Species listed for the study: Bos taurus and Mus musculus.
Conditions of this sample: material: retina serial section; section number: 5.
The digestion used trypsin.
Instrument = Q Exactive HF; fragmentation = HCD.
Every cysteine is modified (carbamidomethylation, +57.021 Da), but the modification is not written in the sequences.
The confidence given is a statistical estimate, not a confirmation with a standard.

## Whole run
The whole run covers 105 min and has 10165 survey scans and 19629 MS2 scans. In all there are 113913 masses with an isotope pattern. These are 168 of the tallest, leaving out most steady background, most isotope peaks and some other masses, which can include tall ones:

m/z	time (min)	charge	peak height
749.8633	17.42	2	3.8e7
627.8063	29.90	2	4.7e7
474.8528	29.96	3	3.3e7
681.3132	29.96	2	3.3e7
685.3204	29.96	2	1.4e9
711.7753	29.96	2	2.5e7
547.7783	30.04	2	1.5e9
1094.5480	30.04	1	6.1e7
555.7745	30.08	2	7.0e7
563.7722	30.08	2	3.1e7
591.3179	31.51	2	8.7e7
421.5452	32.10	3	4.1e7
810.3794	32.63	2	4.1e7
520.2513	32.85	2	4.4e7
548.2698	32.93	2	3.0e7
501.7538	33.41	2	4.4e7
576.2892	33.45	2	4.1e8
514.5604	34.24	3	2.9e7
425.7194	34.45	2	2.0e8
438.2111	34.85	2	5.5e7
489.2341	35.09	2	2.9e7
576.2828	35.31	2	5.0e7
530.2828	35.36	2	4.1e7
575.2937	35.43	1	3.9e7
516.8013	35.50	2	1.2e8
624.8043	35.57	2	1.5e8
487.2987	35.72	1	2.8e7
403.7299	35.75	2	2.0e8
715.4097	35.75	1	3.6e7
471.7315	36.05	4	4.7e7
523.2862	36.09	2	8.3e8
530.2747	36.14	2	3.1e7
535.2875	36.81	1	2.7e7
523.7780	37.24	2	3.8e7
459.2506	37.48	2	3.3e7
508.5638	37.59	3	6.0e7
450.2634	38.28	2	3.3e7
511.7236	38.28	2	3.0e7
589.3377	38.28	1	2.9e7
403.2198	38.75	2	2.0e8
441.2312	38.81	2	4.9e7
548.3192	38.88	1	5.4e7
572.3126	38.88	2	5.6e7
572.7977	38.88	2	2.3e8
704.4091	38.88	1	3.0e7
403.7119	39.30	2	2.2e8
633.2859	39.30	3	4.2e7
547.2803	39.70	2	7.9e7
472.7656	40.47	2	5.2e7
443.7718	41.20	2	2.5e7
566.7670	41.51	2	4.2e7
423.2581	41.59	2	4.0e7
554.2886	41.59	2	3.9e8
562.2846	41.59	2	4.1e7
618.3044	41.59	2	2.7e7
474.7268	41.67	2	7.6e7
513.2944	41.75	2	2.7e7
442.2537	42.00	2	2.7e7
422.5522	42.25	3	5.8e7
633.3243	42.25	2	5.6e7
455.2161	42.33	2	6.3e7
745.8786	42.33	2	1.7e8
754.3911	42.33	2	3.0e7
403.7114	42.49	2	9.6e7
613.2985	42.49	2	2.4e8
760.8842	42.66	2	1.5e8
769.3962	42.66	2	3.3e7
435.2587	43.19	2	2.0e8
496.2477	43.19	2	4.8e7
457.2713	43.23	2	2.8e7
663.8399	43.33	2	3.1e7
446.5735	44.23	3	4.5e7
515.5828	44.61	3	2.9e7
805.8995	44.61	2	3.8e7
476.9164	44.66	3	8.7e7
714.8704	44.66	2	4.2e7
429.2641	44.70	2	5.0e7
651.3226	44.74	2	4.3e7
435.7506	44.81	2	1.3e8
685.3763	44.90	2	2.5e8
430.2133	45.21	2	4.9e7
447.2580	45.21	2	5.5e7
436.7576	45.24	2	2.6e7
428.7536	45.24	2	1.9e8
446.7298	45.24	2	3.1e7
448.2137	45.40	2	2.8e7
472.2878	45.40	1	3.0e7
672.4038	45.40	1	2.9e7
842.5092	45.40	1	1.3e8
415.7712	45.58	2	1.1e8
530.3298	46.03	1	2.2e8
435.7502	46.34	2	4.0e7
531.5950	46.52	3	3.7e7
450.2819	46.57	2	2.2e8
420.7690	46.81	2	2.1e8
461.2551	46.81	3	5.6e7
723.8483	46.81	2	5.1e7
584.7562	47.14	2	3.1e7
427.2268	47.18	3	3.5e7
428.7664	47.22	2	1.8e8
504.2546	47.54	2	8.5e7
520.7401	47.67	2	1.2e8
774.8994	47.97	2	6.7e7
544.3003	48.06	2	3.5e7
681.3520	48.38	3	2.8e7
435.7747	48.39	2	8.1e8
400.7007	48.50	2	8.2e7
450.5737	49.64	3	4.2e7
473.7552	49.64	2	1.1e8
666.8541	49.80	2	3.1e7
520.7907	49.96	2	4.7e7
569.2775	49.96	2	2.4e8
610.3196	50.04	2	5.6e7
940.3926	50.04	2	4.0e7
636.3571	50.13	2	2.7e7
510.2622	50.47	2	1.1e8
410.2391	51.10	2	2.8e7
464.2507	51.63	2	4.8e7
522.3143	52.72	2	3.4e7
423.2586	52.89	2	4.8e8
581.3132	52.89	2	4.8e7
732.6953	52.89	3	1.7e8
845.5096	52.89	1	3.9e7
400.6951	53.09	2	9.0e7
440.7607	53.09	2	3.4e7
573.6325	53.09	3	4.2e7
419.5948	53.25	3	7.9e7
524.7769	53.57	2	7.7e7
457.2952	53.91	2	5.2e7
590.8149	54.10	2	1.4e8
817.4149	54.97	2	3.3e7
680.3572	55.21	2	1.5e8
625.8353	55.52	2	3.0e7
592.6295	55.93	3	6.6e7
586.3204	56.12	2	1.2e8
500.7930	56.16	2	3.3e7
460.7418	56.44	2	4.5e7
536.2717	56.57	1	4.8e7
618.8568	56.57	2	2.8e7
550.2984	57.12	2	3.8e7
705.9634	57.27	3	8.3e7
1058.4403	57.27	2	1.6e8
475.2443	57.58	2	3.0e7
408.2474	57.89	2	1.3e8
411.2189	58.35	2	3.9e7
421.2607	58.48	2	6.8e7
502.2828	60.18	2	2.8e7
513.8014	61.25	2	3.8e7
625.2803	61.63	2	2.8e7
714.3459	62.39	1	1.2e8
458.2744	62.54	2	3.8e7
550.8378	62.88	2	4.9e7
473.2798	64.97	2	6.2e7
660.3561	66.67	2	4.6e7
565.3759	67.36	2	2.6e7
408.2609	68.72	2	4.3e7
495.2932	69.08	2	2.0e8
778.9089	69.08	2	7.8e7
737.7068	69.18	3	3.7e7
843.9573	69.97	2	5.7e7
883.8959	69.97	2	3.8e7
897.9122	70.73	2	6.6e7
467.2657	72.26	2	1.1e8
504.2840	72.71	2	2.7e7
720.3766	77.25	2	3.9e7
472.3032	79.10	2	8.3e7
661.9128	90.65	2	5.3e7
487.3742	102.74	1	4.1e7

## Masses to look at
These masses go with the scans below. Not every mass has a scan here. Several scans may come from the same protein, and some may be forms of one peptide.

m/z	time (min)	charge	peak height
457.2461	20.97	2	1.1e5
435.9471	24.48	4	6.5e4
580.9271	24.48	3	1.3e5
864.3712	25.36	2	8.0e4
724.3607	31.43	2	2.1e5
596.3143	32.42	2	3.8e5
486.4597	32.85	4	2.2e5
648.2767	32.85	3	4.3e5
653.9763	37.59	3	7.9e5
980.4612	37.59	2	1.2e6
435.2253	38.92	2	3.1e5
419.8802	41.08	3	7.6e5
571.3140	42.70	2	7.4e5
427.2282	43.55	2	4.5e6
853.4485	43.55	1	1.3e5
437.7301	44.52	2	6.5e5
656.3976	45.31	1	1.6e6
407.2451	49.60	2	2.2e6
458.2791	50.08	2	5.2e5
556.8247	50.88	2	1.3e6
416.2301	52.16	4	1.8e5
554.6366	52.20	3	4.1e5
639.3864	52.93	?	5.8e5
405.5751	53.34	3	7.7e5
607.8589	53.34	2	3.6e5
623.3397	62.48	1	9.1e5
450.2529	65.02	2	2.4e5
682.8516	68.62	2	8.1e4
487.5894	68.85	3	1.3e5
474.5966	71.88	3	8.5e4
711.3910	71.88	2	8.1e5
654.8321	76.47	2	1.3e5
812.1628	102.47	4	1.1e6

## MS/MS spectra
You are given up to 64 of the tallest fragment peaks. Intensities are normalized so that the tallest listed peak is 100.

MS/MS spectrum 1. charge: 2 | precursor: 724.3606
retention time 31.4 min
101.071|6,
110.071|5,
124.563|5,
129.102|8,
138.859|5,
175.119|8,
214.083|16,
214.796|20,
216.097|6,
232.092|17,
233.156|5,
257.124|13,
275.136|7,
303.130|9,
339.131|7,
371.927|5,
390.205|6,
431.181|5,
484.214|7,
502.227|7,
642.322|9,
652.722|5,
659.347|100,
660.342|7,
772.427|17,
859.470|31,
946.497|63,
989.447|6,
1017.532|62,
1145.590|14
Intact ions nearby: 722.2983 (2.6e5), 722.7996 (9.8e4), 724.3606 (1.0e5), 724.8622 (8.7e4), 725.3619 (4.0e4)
Putative peptide: SSGAQASSLPTASQR [very high]
Protein: Protein phosphatase 1D (Ppm1d, Q9QZ67)
Identified fragments:
y1 175.119
y3 390.205
y6 659.347
y7 772.427
y8 859.470
y9 946.497
y10 1017.532
y11 1145.590
b3 232.092
b4 303.130
b6 502.227
y6-NH3 642.322
b3-H2O 214.083
b6-H2O 484.214
a4 275.136
internal SQ 216.097
internal GAQ 257.124
immonium Q 101.071

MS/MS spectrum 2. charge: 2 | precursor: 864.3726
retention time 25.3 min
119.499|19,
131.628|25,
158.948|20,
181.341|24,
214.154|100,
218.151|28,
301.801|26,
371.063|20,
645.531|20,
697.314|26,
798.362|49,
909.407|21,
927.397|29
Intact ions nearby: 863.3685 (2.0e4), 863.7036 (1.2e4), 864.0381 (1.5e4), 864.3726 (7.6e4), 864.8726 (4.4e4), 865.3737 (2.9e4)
Putative peptide: ISDNNEQETSNYDAK [high]
Protein: General transcription factor IIIC, polypeptide 3 (Gtf3c3, Q3TMP1)
Identified fragments:
y2 218.151
y6 697.314
y7 798.362
y8 927.397
y8-H2O 909.407

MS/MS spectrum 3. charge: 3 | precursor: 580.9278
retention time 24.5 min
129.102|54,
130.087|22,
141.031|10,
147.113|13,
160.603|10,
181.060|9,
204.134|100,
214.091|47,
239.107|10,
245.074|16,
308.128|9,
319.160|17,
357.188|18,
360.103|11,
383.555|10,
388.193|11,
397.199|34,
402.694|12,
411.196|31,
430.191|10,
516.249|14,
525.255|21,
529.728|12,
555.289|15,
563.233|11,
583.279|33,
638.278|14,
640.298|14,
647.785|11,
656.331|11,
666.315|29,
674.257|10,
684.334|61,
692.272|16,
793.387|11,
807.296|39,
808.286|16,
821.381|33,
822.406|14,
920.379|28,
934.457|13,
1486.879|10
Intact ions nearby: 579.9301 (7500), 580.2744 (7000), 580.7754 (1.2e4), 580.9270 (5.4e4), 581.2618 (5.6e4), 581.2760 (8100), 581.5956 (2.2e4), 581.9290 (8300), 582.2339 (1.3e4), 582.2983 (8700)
Putative peptide: EARPETHLDEDEDGK [very high]
Protein: DNA (cytosine-5)-methyltransferase 1 (Dnmt1, P13864)
Identified fragments:
y1 147.113
y2 204.134
y3 319.160
y5 563.233
y6 692.272
y7 807.296
y8 920.379
b3 357.188
b5 583.279
b6 684.334
b7 821.381
b7++ 411.196
b8 934.457
b9++ 525.255
y1-H2O 129.102
y1-NH3 130.087
y4-H2O 430.191
y6-H2O 674.257
b6-H2O 666.315
b9-H2O++ 516.249
b11-H2O++ 638.278
a5 555.289
a6 656.331
internal DE 245.074
internal DED 360.103

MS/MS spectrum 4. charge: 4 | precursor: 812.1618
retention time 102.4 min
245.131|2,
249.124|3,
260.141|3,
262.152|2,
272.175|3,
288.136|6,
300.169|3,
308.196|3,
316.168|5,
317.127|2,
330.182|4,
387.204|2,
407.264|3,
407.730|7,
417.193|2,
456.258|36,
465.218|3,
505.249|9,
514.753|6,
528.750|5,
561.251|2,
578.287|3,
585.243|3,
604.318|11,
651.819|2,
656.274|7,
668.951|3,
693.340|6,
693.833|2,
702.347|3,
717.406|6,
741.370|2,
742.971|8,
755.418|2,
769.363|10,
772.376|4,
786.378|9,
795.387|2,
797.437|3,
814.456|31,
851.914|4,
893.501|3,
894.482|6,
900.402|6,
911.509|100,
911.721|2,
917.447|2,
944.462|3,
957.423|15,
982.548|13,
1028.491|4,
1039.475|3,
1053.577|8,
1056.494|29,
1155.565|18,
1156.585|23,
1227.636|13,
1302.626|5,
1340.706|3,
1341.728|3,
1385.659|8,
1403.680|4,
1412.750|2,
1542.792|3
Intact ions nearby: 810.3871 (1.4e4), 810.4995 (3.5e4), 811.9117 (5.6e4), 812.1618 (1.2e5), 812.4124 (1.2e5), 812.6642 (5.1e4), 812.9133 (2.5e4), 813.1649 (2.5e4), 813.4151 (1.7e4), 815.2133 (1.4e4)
Putative peptide: SM[+15.9949]IHSHPHLVAEAFRALASAQCPQFGIPR picked at isotope +1 [low]
Protein: Speckle type BTB/POZ protein like (SPOPL, A0A3Q1M267, Bos taurus), if the peptide is right
Identified fragments:
y2 272.175
y6 717.406
y7 814.456
y7++ 407.730
b9 1056.494
b9++ 528.750
b10 1155.565
b10++ 578.287
y7-NH3 797.437

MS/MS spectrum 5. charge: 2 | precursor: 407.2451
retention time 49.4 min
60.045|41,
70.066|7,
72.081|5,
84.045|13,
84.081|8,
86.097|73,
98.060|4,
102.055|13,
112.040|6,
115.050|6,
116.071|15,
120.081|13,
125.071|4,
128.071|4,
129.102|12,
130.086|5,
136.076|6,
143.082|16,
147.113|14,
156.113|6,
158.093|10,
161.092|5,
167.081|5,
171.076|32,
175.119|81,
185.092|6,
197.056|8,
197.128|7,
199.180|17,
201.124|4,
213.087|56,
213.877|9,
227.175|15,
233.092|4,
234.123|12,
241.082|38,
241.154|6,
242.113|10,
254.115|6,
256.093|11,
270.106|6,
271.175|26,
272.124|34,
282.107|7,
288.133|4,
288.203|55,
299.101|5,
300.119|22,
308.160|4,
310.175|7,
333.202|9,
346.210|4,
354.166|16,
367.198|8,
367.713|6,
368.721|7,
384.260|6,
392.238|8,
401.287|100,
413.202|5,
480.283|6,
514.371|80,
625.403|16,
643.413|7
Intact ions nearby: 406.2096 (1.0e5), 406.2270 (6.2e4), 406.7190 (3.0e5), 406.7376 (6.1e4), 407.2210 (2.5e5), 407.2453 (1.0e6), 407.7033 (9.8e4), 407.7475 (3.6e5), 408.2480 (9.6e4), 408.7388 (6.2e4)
Putative peptide: DPSLLLR [low]
Protein: Bone morphogenetic protein 15 (BMP15, Q6PX77, Bos taurus), if the peptide is right
Identified fragments:
y1 175.119
y2 288.203
y3 401.287
y4 514.371
b2 213.087
b3 300.119
b4 413.202
y1-NH3 158.093
y2-NH3 271.175
y3-NH3 384.260
b3-H2O 282.107
a2 185.092
a3 272.124
internal LL-CO 199.180
internal SL 201.124
internal LL 227.175
immonium S 60.045
immonium P 70.066
immonium L/I 86.097

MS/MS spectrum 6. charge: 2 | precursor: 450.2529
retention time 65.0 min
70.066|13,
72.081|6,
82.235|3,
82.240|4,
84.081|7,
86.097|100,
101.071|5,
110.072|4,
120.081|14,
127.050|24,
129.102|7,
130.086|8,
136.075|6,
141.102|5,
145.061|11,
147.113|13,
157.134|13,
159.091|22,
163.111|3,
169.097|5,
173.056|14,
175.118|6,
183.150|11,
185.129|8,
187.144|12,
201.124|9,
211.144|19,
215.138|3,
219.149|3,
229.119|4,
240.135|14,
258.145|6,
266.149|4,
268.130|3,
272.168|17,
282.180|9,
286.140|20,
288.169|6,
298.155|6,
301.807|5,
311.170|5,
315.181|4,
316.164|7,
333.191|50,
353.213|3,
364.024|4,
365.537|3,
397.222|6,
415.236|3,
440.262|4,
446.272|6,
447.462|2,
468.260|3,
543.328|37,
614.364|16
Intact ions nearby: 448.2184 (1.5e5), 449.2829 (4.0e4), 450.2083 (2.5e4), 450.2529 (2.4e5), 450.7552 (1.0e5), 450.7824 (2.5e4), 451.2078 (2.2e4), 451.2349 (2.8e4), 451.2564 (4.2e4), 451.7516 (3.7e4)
Putative peptide: GDLAPLWK [very high]
Protein: Regulator of nonsense transcripts 1 (Upf1, Q9EPU0)
Identified fragments:
y1 147.113
y2 333.191
y3 446.272
y4 543.328
y4++ 272.168
y5 614.364
b2 173.056
b3 286.140
y1-H2O 129.102
y1-NH3 130.086
y2-H2O 315.181
y2-NH3 316.164
b3-H2O 268.130
a2 145.061
a3 258.145
internal AP-CO 141.102
internal LA-CO 157.134
internal AP 169.097
internal PL-CO 183.150
internal LA 185.129
internal DL-CO 201.124
internal PL 211.144
internal DL 229.119
internal LAP 282.180
internal PLW 397.222
internal APLW 468.260
immonium P 70.066
immonium K-NH3 84.081
immonium L/I 86.097
immonium W 159.091

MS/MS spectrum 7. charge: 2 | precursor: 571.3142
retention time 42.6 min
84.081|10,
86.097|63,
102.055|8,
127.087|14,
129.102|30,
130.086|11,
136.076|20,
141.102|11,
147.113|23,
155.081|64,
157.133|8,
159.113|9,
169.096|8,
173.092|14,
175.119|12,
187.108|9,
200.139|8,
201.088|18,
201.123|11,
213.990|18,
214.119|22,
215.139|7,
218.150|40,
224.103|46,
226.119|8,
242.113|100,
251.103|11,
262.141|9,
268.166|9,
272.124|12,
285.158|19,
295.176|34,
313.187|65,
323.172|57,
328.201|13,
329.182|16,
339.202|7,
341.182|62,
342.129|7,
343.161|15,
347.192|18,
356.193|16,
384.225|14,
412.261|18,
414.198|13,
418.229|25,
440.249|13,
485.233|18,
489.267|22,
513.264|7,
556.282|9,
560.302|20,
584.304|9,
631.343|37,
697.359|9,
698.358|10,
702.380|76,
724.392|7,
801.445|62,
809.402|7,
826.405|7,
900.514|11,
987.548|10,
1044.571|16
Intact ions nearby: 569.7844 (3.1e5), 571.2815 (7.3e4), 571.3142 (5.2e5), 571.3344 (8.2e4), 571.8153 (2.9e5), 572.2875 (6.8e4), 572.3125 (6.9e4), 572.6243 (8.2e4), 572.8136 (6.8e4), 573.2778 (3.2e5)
Putative peptide: PGSVVAAAAAEAK [very high]
Protein: Methyl-CpG-binding protein 2 (Mecp2, Q9Z2D6)
Identified fragments:
y1 147.113
y2 218.150
y3 347.192
y4 418.229
y5 489.267
y6 560.302
y7 631.343
y8 702.380
y9 801.445
y10 900.514
y11 987.548
y12 1044.571
b2 155.081
b3 242.113
b4 341.182
b5 440.249
b9 724.392
y1-H2O 129.102
y1-NH3 130.086
y2-H2O 200.139
y2-NH3 201.123
y3-H2O 329.182
b3-H2O 224.103
b4-H2O 323.172
a2 127.087
a3 214.119
a4 313.187
internal SV-CO 159.113
internal SV-H2O 169.096
internal AE-CO 173.092
internal SV 187.108
internal AE 201.088
internal AAE 272.124
internal AAAA 285.158
internal AAAE 343.161
immonium K-NH3 84.081
immonium E 102.055

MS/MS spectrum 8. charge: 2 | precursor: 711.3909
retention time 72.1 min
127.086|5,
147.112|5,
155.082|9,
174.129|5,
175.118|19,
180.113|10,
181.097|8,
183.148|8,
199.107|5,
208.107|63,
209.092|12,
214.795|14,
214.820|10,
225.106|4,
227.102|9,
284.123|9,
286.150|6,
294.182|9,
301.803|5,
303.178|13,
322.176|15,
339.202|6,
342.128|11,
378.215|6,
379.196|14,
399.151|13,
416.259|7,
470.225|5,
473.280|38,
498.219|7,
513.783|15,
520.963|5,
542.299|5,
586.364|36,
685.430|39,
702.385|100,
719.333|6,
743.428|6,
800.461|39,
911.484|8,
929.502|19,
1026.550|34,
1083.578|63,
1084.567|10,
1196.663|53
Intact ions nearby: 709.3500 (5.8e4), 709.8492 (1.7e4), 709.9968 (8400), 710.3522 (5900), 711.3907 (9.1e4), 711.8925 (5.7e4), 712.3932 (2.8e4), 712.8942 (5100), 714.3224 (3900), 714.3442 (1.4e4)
Putative peptide: QPIGPEDVLGLQR [very high]
Protein: Protein unc-119 homolog A (Unc119, Q9Z2R6)
Identified fragments:
y1 175.118
y2 303.178
y3 416.259
y4 473.280
y5 586.364
y6 685.430
y7 800.461
y8 929.502
y9 1026.550
y9++ 513.783
y10 1083.578
y10++ 542.299
y11 1196.663
b3 339.202
y2-NH3 286.150
y8-H2O 911.484
b2-H2O 208.107
b2-NH3 209.092
b3-NH3 322.176
b4-H2O 378.215
b4-NH3 379.196
b7-H2O 719.333
prec-H2O++ 702.385
internal GP-CO 127.086
internal GP 155.082
internal PE-CO 199.107
internal PE 227.102
internal GPE 284.123
internal PED 342.128
internal GPED 399.151

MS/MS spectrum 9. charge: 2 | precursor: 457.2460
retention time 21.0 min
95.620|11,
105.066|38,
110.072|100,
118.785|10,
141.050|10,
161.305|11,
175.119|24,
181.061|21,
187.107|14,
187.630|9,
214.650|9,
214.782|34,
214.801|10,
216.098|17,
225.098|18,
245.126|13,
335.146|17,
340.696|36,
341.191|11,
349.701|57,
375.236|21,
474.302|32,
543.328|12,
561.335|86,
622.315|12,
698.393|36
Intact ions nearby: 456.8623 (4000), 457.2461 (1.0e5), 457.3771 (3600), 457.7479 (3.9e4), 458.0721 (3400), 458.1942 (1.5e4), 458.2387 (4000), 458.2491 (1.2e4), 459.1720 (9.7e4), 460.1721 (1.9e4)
Putative peptide: SQHSVLSR [very high]
Protein: Syntaxin-3 (Stx3, Q64704)
Identified fragments:
y1 175.119
y3 375.236
y4 474.302
y5 561.335
y6 698.393
y6++ 349.701
b2 216.098
y2-NH3 245.126
y5-H2O 543.328
y6-H2O++ 340.696
y6-NH3++ 341.191
b3-H2O 335.146
internal SV 187.107
internal HS 225.098
immonium H 110.072

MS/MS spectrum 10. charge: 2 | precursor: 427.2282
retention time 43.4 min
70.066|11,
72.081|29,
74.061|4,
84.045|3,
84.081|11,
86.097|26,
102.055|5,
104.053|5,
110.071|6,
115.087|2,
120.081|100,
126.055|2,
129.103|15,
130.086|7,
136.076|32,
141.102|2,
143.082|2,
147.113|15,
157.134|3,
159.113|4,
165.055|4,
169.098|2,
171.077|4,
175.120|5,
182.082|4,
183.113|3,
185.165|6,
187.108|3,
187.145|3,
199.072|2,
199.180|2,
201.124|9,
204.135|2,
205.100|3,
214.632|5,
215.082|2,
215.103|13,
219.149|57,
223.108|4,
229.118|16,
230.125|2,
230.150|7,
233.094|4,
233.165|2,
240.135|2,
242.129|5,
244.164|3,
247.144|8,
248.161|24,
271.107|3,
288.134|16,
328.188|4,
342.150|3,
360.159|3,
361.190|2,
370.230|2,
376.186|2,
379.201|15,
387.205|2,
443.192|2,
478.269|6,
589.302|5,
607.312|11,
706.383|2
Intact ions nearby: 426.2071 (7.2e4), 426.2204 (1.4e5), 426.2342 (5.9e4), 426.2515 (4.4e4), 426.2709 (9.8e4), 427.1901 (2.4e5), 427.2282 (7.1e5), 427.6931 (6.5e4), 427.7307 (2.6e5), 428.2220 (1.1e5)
Putative peptide: FVEVMTK [very high]
Protein: Syntaxin-3 (Stx3, Q64704)
Identified fragments:
y1 147.113
y2 248.161
y3 379.201
y4 478.269
y5 607.312
y6 706.383
b2 247.144
b3 376.186
y1-H2O 129.103
y1-NH3 130.086
y2-H2O 230.150
y3-H2O 361.190
y5-H2O 589.302
a2 219.149
internal VE-CO 201.124
internal MT-CO 205.100
internal VE 229.118
internal MT 233.094
internal VEV 328.188
internal EVM-H2O 342.150
internal EVM 360.159
immonium V 72.081
immonium T 74.061
immonium E-H2O 84.045
immonium K-NH3 84.081
immonium E 102.055
immonium M 104.053
immonium F 120.081

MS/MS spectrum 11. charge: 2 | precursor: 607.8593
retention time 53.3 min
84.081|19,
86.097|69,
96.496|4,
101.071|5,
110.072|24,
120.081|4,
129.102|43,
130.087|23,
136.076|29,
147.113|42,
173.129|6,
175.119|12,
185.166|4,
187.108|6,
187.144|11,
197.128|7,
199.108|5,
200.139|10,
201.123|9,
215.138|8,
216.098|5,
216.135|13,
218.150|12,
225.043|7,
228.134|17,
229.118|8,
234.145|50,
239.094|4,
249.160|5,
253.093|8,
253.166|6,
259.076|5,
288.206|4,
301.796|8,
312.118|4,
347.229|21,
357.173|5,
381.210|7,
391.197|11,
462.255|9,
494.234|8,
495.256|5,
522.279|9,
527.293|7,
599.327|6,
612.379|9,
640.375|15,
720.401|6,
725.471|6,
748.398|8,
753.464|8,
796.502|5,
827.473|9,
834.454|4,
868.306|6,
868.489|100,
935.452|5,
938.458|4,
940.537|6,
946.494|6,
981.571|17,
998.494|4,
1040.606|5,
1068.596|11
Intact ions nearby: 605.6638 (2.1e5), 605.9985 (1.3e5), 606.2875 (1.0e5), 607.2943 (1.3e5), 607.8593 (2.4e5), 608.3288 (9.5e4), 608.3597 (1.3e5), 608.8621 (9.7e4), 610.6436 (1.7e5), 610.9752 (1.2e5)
Putative peptide: LREQILDLSK [very high]
Protein: Alpha-1,6-mannosylglycoprotein 6-beta-N-acetylglucosaminyltransferase A (Mgat5, Q8R4G6) (or a close relative)
Identified fragments:
y1 147.113
y2 234.145
y3 347.229
y4 462.255
b4 527.293
b5 640.375
b6 753.464
b7 868.489
b8 981.571
b9 1068.596
y1-H2O 129.102
y1-NH3 130.087
y2-H2O 216.135
b2-NH3 253.166
a5 612.379
a6 725.471
a9 1040.606
internal LS-CO 173.129
internal LS 201.123
internal LD 229.118
immonium K-NH3 84.081
immonium L/I 86.097
immonium Q 101.071

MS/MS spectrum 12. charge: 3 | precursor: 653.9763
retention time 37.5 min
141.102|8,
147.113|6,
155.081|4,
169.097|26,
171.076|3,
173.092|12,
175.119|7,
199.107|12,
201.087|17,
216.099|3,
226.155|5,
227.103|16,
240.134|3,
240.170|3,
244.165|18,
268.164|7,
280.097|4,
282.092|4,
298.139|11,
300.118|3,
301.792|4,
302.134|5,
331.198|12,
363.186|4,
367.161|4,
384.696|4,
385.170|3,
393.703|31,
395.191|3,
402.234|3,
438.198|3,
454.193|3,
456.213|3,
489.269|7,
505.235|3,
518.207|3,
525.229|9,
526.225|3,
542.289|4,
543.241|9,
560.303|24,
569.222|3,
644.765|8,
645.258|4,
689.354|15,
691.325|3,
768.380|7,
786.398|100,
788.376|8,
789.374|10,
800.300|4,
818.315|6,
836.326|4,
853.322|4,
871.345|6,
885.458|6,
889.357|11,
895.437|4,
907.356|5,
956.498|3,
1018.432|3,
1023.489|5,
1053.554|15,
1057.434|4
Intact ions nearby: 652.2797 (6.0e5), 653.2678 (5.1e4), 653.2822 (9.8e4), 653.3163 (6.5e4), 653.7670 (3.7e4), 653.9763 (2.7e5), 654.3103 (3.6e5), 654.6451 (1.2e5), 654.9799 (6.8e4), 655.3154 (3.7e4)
Putative peptide: AETSESSGSAPAVPEASASPK [very high]
Protein: Methyl-CpG-binding protein 2 (Mecp2, Q9Z2D6)
Identified fragments:
y1 147.113
y2 244.165
y3 331.198
y4 402.234
y5 489.269
y6 560.303
y7 689.354
y8 786.398
y8++ 393.703
y9 885.458
y10 956.498
y11 1053.554
b2 201.087
b3 302.134
b5 518.207
b9 836.326
b10 907.356
y2-H2O 226.155
y6-H2O 542.289
y8-H2O 768.380
y8-H2O++ 384.696
b9-H2O 818.315
b10-H2O 889.357
b12-H2O 1057.434
a2 173.092
internal AP-CO 141.102
internal AP 169.097
internal PE-CO 199.107
internal GSA 216.099
internal PE 227.103
internal APA 240.134
internal PAV 268.164
internal PEA 298.139
internal PEAS 385.170
internal PEASAS 543.241

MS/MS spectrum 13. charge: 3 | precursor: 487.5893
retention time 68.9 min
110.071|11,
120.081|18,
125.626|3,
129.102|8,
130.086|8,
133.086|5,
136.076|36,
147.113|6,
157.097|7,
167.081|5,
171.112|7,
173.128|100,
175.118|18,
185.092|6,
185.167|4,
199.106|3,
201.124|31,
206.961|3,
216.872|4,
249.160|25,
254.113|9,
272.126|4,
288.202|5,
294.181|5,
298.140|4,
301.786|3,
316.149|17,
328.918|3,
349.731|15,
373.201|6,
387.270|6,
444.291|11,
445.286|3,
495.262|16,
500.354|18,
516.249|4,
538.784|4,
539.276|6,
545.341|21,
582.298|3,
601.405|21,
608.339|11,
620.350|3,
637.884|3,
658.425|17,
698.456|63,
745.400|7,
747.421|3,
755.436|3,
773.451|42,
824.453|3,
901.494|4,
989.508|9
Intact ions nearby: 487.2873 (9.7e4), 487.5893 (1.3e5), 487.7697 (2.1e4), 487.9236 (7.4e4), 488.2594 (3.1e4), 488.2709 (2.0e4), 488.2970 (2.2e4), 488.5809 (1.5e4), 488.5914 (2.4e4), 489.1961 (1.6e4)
Putative peptide: SLPSSPFHLGSGFK [very high]
Protein: Serine/threonine-protein phosphatase with EF-hands 2 (Ppef2, O35385)
Identified fragments:
y1 147.113
y2 294.181
y5 495.262
y6 608.339
y7 745.400
y7++ 373.201
y9 989.508
y10++ 538.784
y11++ 582.298
b2 201.124
y1-H2O 129.102
y1-NH3 130.086
a2 173.128
internal PSS-H2O 254.113
internal PSS 272.126
internal PSSPF 516.249
immonium H 110.071
immonium F 120.081
Further peaks fit a co-eluting peptide: SLDLTGIVR, 2+, precursor 487.29. Ions: y1 175.118, b3 316.149, y3 387.270, y4 444.291, y5 545.341, y6 658.425, y7 773.451

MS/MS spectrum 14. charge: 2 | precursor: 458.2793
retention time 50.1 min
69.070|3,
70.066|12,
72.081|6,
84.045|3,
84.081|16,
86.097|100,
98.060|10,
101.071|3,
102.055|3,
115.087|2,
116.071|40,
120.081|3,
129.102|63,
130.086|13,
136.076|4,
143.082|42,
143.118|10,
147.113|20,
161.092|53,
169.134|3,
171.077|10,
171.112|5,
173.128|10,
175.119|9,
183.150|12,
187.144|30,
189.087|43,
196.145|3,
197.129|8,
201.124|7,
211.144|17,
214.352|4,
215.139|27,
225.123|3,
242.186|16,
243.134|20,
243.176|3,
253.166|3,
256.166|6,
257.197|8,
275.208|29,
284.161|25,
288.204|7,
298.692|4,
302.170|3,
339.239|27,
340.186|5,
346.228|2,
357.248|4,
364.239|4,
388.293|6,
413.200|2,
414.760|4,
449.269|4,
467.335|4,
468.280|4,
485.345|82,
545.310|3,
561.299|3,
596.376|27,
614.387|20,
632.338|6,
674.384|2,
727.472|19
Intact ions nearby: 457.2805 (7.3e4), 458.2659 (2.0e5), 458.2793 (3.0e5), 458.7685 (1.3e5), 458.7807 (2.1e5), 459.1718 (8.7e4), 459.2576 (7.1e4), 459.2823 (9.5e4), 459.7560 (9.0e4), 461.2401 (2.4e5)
Putative peptide: LTSEKLPK [high]
Protein: LRP2-binding protein (LRP2BP, E1B9G6, Bos taurus)
Identified fragments:
y1 147.113
y3 357.248
y4 485.345
y4++ 243.176
y5 614.387
b2 215.139
b3 302.170
y1-H2O 129.102
y1-NH3 130.086
y3-H2O 339.239
y4-H2O 467.335
y5-H2O 596.376
y5-H2O++ 298.692
b2-H2O 197.129
b3-H2O 284.161
b4-H2O 413.200
a2 187.144
internal TS-CO 161.092
internal TS-H2O 171.077
internal LP-CO 183.150
internal TS 189.087
internal LP 211.144
internal KL 242.186
internal EKLP 468.280
immonium P 70.066
immonium E-H2O 84.045
immonium K-NH3 84.081
immonium L/I 86.097
immonium E 102.055

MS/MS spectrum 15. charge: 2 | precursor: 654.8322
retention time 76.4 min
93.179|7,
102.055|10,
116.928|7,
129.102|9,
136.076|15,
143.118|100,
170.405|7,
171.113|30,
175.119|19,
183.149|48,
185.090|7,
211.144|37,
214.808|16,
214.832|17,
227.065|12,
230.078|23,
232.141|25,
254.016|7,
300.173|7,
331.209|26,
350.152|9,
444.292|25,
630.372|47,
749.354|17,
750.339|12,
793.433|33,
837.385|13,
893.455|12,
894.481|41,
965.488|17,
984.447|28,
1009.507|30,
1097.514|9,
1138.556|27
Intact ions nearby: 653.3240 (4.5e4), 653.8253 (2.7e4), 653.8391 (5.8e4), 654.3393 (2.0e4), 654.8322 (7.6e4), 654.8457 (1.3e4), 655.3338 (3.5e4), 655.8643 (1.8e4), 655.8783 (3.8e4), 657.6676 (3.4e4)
Putative peptide: GIEDTYWLVGR [very high]
Protein: Retinal guanylyl cyclase 1 (Gucy2e, P52785)
Identified fragments:
y1 175.119
y2 232.141
y3 331.209
y4 444.292
y5 630.372
y6 793.433
y7 894.481
y8 1009.507
y9 1138.556
b2 171.113
a2 143.118
internal WL 300.173
internal YW 350.152
immonium E 102.055
immonium Y 136.076

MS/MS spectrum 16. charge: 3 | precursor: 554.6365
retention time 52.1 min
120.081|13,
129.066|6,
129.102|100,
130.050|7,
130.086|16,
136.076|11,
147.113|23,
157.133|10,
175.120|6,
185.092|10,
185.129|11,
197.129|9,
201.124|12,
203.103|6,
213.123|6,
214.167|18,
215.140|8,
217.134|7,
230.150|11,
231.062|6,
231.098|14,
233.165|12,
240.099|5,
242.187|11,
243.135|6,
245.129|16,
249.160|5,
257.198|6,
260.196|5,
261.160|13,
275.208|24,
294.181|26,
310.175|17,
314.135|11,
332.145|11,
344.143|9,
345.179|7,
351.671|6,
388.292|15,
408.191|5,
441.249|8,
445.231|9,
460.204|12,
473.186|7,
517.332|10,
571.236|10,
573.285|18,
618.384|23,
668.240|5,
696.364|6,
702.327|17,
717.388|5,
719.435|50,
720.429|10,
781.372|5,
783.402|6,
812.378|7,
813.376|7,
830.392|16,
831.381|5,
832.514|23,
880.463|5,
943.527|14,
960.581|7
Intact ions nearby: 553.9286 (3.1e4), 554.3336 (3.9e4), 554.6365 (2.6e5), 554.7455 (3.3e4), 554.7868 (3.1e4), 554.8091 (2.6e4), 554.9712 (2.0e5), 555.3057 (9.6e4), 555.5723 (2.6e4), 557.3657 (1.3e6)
Putative peptide: TKDDLEQLTTEIKK [very high]
Protein: Syntaxin-3 (Stx3, Q64704)
Identified fragments:
y1 147.113
y2 275.208
y3 388.292
y4 517.332
y5 618.384
y6 719.435
y7 832.514
y8 960.581
b2 230.150
b3 345.179
b4 460.204
b5 573.285
b6 702.327
b6++ 351.671
b7 830.392
y1-H2O 129.102
y1-NH3 130.086
y2-H2O 257.198
b2-NH3 213.123
b7-H2O 812.378
b7-NH3 813.376
internal TTE-H2O 314.135
internal TTE 332.145
internal DDL 344.143
internal LTTE 445.231
internal DDLE 473.186

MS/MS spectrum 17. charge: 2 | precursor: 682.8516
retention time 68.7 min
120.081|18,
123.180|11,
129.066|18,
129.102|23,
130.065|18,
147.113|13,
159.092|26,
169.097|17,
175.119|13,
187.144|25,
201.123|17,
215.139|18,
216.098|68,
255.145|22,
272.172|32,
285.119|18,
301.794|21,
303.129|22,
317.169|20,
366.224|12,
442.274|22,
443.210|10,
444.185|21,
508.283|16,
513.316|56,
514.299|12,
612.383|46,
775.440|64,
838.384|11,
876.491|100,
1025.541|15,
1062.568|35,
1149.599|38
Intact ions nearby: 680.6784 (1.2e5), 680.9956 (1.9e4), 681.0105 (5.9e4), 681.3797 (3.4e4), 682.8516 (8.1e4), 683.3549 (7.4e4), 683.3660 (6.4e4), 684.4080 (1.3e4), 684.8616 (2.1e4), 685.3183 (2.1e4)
Putative peptide: TNSWTYVAGLPR [very high]
Protein: Kelch-like protein 36 (Klhl36, Q8R124)
Identified fragments:
y1 175.119
y2 272.172
y4 442.274
y5 513.316
y6 612.383
y7 775.440
y8 876.491
y9 1062.568
y10 1149.599
b2 216.098
b3 303.129
y2-NH3 255.145
b3-H2O 285.119
internal AG 129.066
immonium W 159.092

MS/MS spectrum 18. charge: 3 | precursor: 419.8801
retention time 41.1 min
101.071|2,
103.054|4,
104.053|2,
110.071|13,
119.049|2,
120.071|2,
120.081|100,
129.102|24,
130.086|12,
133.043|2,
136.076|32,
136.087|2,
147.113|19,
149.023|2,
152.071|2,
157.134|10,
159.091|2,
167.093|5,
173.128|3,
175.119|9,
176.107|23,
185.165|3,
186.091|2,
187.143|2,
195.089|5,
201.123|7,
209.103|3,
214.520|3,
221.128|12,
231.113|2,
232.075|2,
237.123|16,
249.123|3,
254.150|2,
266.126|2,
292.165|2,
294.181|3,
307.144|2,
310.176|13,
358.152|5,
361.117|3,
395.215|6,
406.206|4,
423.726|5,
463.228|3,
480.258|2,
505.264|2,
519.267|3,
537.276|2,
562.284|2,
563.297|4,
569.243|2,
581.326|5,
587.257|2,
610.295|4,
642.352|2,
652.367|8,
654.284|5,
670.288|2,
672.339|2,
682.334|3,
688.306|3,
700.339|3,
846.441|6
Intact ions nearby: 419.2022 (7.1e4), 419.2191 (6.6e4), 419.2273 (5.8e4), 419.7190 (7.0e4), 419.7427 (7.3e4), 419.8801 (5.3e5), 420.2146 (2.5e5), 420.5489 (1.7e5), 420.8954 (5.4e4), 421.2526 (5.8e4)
Putative peptide: FTYGHAGTIYK [very high]
Protein: Kelch-like protein 36 (Klhl36, Q8R124)
Identified fragments:
y1 147.113
y2 310.176
y5 581.326
y6 652.367
y7++ 395.215
y8 846.441
y8++ 423.726
y9++ 505.264
b2 249.123
y1-H2O 129.102
y1-NH3 130.086
y2-H2O 292.165
b2-H2O 231.113
a2 221.128
internal GH-CO 167.093
internal GH 195.089
internal HA 209.103
internal GHA 266.126
internal YGH 358.152
immonium H 110.071
immonium F 120.081
immonium Y 136.076

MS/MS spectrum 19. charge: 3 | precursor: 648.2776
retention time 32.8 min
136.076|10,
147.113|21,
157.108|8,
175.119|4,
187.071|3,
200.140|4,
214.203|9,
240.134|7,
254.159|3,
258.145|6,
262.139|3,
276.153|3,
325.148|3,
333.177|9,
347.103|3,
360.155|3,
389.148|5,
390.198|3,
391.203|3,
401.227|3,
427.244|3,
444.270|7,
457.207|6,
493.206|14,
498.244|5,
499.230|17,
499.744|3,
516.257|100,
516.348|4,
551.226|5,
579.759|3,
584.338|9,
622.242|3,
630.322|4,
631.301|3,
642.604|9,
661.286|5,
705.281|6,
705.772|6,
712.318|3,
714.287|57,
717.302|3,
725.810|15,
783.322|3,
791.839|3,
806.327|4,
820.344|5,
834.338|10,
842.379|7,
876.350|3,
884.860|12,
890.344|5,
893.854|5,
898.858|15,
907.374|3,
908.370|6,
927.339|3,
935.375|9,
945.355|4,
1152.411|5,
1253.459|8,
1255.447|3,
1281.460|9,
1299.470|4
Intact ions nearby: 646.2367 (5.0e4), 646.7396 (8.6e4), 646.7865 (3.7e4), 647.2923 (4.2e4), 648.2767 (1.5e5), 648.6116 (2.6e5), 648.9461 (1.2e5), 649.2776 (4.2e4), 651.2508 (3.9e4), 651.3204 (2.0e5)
Putative peptide: RPFDPNDRCYECGEK [very high]
Protein: Serine/arginine-rich splicing factor 7 (Srsf7, Q8BL97)
Identified fragments:
y1 147.113
y2 276.153
y3 333.177
y4 493.206
y5 622.242
y8++ 551.226
y11++ 714.287
y14++ 893.854
b2 254.159
b3 401.227
b4 516.257
b7 842.379
b8++ 499.744
b9++ 579.759
b10++ 661.286
b11++ 725.810
b13++ 834.338
b14++ 898.858
y2-H2O 258.145
y7-H2O 927.339
y11-H2O++ 705.281
y11-NH3++ 705.772
y14-H2O++ 884.860
b4-H2O 498.244
b4-NH3 499.230
b11-NH3++ 717.302
b14-NH3++ 890.344
prec-NH3+++ 642.604
internal GE 187.071
internal ECG 347.103
internal PFD 360.155
internal PFDP 457.207
internal PNDRCY 806.327
immonium Y 136.076

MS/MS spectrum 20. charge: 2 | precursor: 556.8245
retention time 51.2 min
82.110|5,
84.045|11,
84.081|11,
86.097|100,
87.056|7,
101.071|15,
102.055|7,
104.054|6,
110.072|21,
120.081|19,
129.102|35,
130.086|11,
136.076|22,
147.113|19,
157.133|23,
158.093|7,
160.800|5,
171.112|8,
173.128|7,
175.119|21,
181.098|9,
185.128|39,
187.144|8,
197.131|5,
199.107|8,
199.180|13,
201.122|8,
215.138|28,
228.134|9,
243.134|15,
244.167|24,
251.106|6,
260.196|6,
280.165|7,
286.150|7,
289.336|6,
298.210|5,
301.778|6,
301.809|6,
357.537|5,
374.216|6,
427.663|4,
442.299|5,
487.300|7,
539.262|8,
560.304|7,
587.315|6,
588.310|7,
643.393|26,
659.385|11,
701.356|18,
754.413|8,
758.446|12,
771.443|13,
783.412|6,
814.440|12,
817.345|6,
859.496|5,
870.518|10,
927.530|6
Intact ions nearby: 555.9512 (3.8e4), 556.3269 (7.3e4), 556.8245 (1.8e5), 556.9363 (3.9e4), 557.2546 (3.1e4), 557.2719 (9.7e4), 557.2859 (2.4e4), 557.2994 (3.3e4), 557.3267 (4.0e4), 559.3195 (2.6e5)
Putative peptide: EIVQGVLAQR [very high]
Protein: Alpha-N-acetylneuraminide alpha-2,8-sialyltransferase (St8sia1, Q64687)
Identified fragments:
y1 175.119
y3 374.216
y4 487.300
y6 643.393
y7 771.443
y8 870.518
b2 243.134
y1-NH3 158.093
y2-NH3 286.150
y7-NH3 754.413
a1 102.055
a2 215.138
immonium E-H2O 84.045
immonium L/I 86.097
immonium Q 101.071

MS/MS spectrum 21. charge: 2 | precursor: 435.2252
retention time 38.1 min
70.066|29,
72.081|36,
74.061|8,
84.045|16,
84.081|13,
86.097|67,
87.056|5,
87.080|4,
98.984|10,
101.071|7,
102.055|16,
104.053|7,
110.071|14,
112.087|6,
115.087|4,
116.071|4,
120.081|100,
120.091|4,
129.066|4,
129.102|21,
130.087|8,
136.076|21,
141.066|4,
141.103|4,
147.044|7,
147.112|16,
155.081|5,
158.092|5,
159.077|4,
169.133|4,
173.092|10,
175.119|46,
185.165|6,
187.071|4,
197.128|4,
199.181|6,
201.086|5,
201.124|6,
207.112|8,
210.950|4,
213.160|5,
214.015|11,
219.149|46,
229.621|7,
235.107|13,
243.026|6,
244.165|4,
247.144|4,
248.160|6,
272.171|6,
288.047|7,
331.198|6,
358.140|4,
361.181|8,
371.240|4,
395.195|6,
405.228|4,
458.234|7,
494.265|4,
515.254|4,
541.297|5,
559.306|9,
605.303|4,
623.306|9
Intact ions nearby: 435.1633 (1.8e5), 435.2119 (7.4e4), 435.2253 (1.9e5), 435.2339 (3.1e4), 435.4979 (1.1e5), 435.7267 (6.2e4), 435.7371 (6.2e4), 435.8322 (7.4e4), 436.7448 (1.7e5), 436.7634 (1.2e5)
Against scan 10, the neutral mass is about 15.99 Da heavier. Shared peaks include scan 10's b2, y1 and y2. Shifted by that mass: scan 10's y3 to 395.195, y4 to 494.265, y5 to 623.306.
Putative peptide: FVEVM[+15.9949]TK [very high]
Protein: Syntaxin-3 (Stx3, Q64704)
Identified fragments:
y1 147.112
y2 248.160
y3 395.195
y4 494.265
y5 623.306
b2 247.144
y1-H2O 129.102
y1-NH3 130.087
y3-CH4SO 331.198
y5-CH4SO 559.306
a2 219.149
immonium V 72.081
immonium T 74.061
immonium E-H2O 84.045
immonium K-NH3 84.081
immonium E 102.055
immonium M 104.053
immonium F 120.081

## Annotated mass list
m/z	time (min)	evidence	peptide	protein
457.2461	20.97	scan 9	SQHSVLSR	Stx3
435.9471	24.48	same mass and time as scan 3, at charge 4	EARPETHLDEDEDGK	Dnmt1
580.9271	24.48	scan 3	EARPETHLDEDEDGK	Dnmt1
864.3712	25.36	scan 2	ISDNNEQETSNYDAK	Gtf3c3
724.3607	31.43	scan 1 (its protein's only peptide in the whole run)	SSGAQASSLPTASQR	Ppm1d (rests on one peptide)
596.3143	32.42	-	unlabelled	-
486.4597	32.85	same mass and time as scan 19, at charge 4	RPFDPNDRCYECGEK	Srsf7
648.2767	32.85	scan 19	RPFDPNDRCYECGEK	Srsf7
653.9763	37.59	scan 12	AETSESSGSAPAVPEASASPK	Mecp2
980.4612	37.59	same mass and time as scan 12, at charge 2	AETSESSGSAPAVPEASASPK	Mecp2
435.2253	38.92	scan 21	FVEVM[+15.9949]TK	Stx3
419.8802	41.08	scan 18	FTYGHAGTIYK	Klhl36
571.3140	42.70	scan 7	PGSVVAAAAAEAK	Mecp2
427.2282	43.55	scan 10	FVEVMTK	Stx3
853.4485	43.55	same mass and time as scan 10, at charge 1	FVEVMTK	Stx3
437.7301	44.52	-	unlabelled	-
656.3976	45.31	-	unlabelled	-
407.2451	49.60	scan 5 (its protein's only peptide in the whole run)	DPSLLLR (uncertain)	BMP15, if the peptide is right (rests on one peptide)
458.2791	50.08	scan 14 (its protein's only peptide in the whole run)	LTSEKLPK	LRP2BP (rests on one peptide)
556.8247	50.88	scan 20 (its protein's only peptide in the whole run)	EIVQGVLAQR	St8sia1 (rests on one peptide)
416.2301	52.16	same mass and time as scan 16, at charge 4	TKDDLEQLTTEIKK	Stx3
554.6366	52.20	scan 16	TKDDLEQLTTEIKK	Stx3
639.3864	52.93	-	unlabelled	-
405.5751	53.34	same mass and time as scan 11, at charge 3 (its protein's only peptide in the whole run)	LREQILDLSK	Mgat5 (or a close relative) (rests on one peptide)
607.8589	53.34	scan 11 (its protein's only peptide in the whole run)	LREQILDLSK	Mgat5 (or a close relative) (rests on one peptide)
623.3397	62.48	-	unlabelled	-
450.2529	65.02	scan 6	GDLAPLWK	Upf1
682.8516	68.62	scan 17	TNSWTYVAGLPR	Klhl36
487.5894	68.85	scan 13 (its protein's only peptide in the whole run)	SLPSSPFHLGSGFK	Ppef2 (rests on one peptide)
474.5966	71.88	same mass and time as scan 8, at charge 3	QPIGPEDVLGLQR	Unc119
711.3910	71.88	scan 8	QPIGPEDVLGLQR	Unc119
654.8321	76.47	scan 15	GIEDTYWLVGR	Gucy2e
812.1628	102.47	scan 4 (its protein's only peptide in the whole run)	SM[+15.9949]IHSHPHLVAEAFRALASAQCPQFGIPR picked at isotope +1 (only a guess)	SPOPL, if the peptide is right (rests on one peptide)

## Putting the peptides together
- Scans 7 and 12: 2 peptides of Methyl-CpG-binding protein 2 (Mecp2, Q9Z2D6). These scans cover residues 62-82 and 272-284 of its 484 residues.
- Scans 9, 10, 16 and 21: 3 peptides of Syntaxin-3 (Stx3, Q64704). These scans cover residues 73-86, 118-125 and 127-133 of its 289 residues.
- Scans 17 and 18: 2 peptides of Kelch-like protein 36 (Klhl36, Q8R124). These scans cover residues 419-441 of its 613 residues.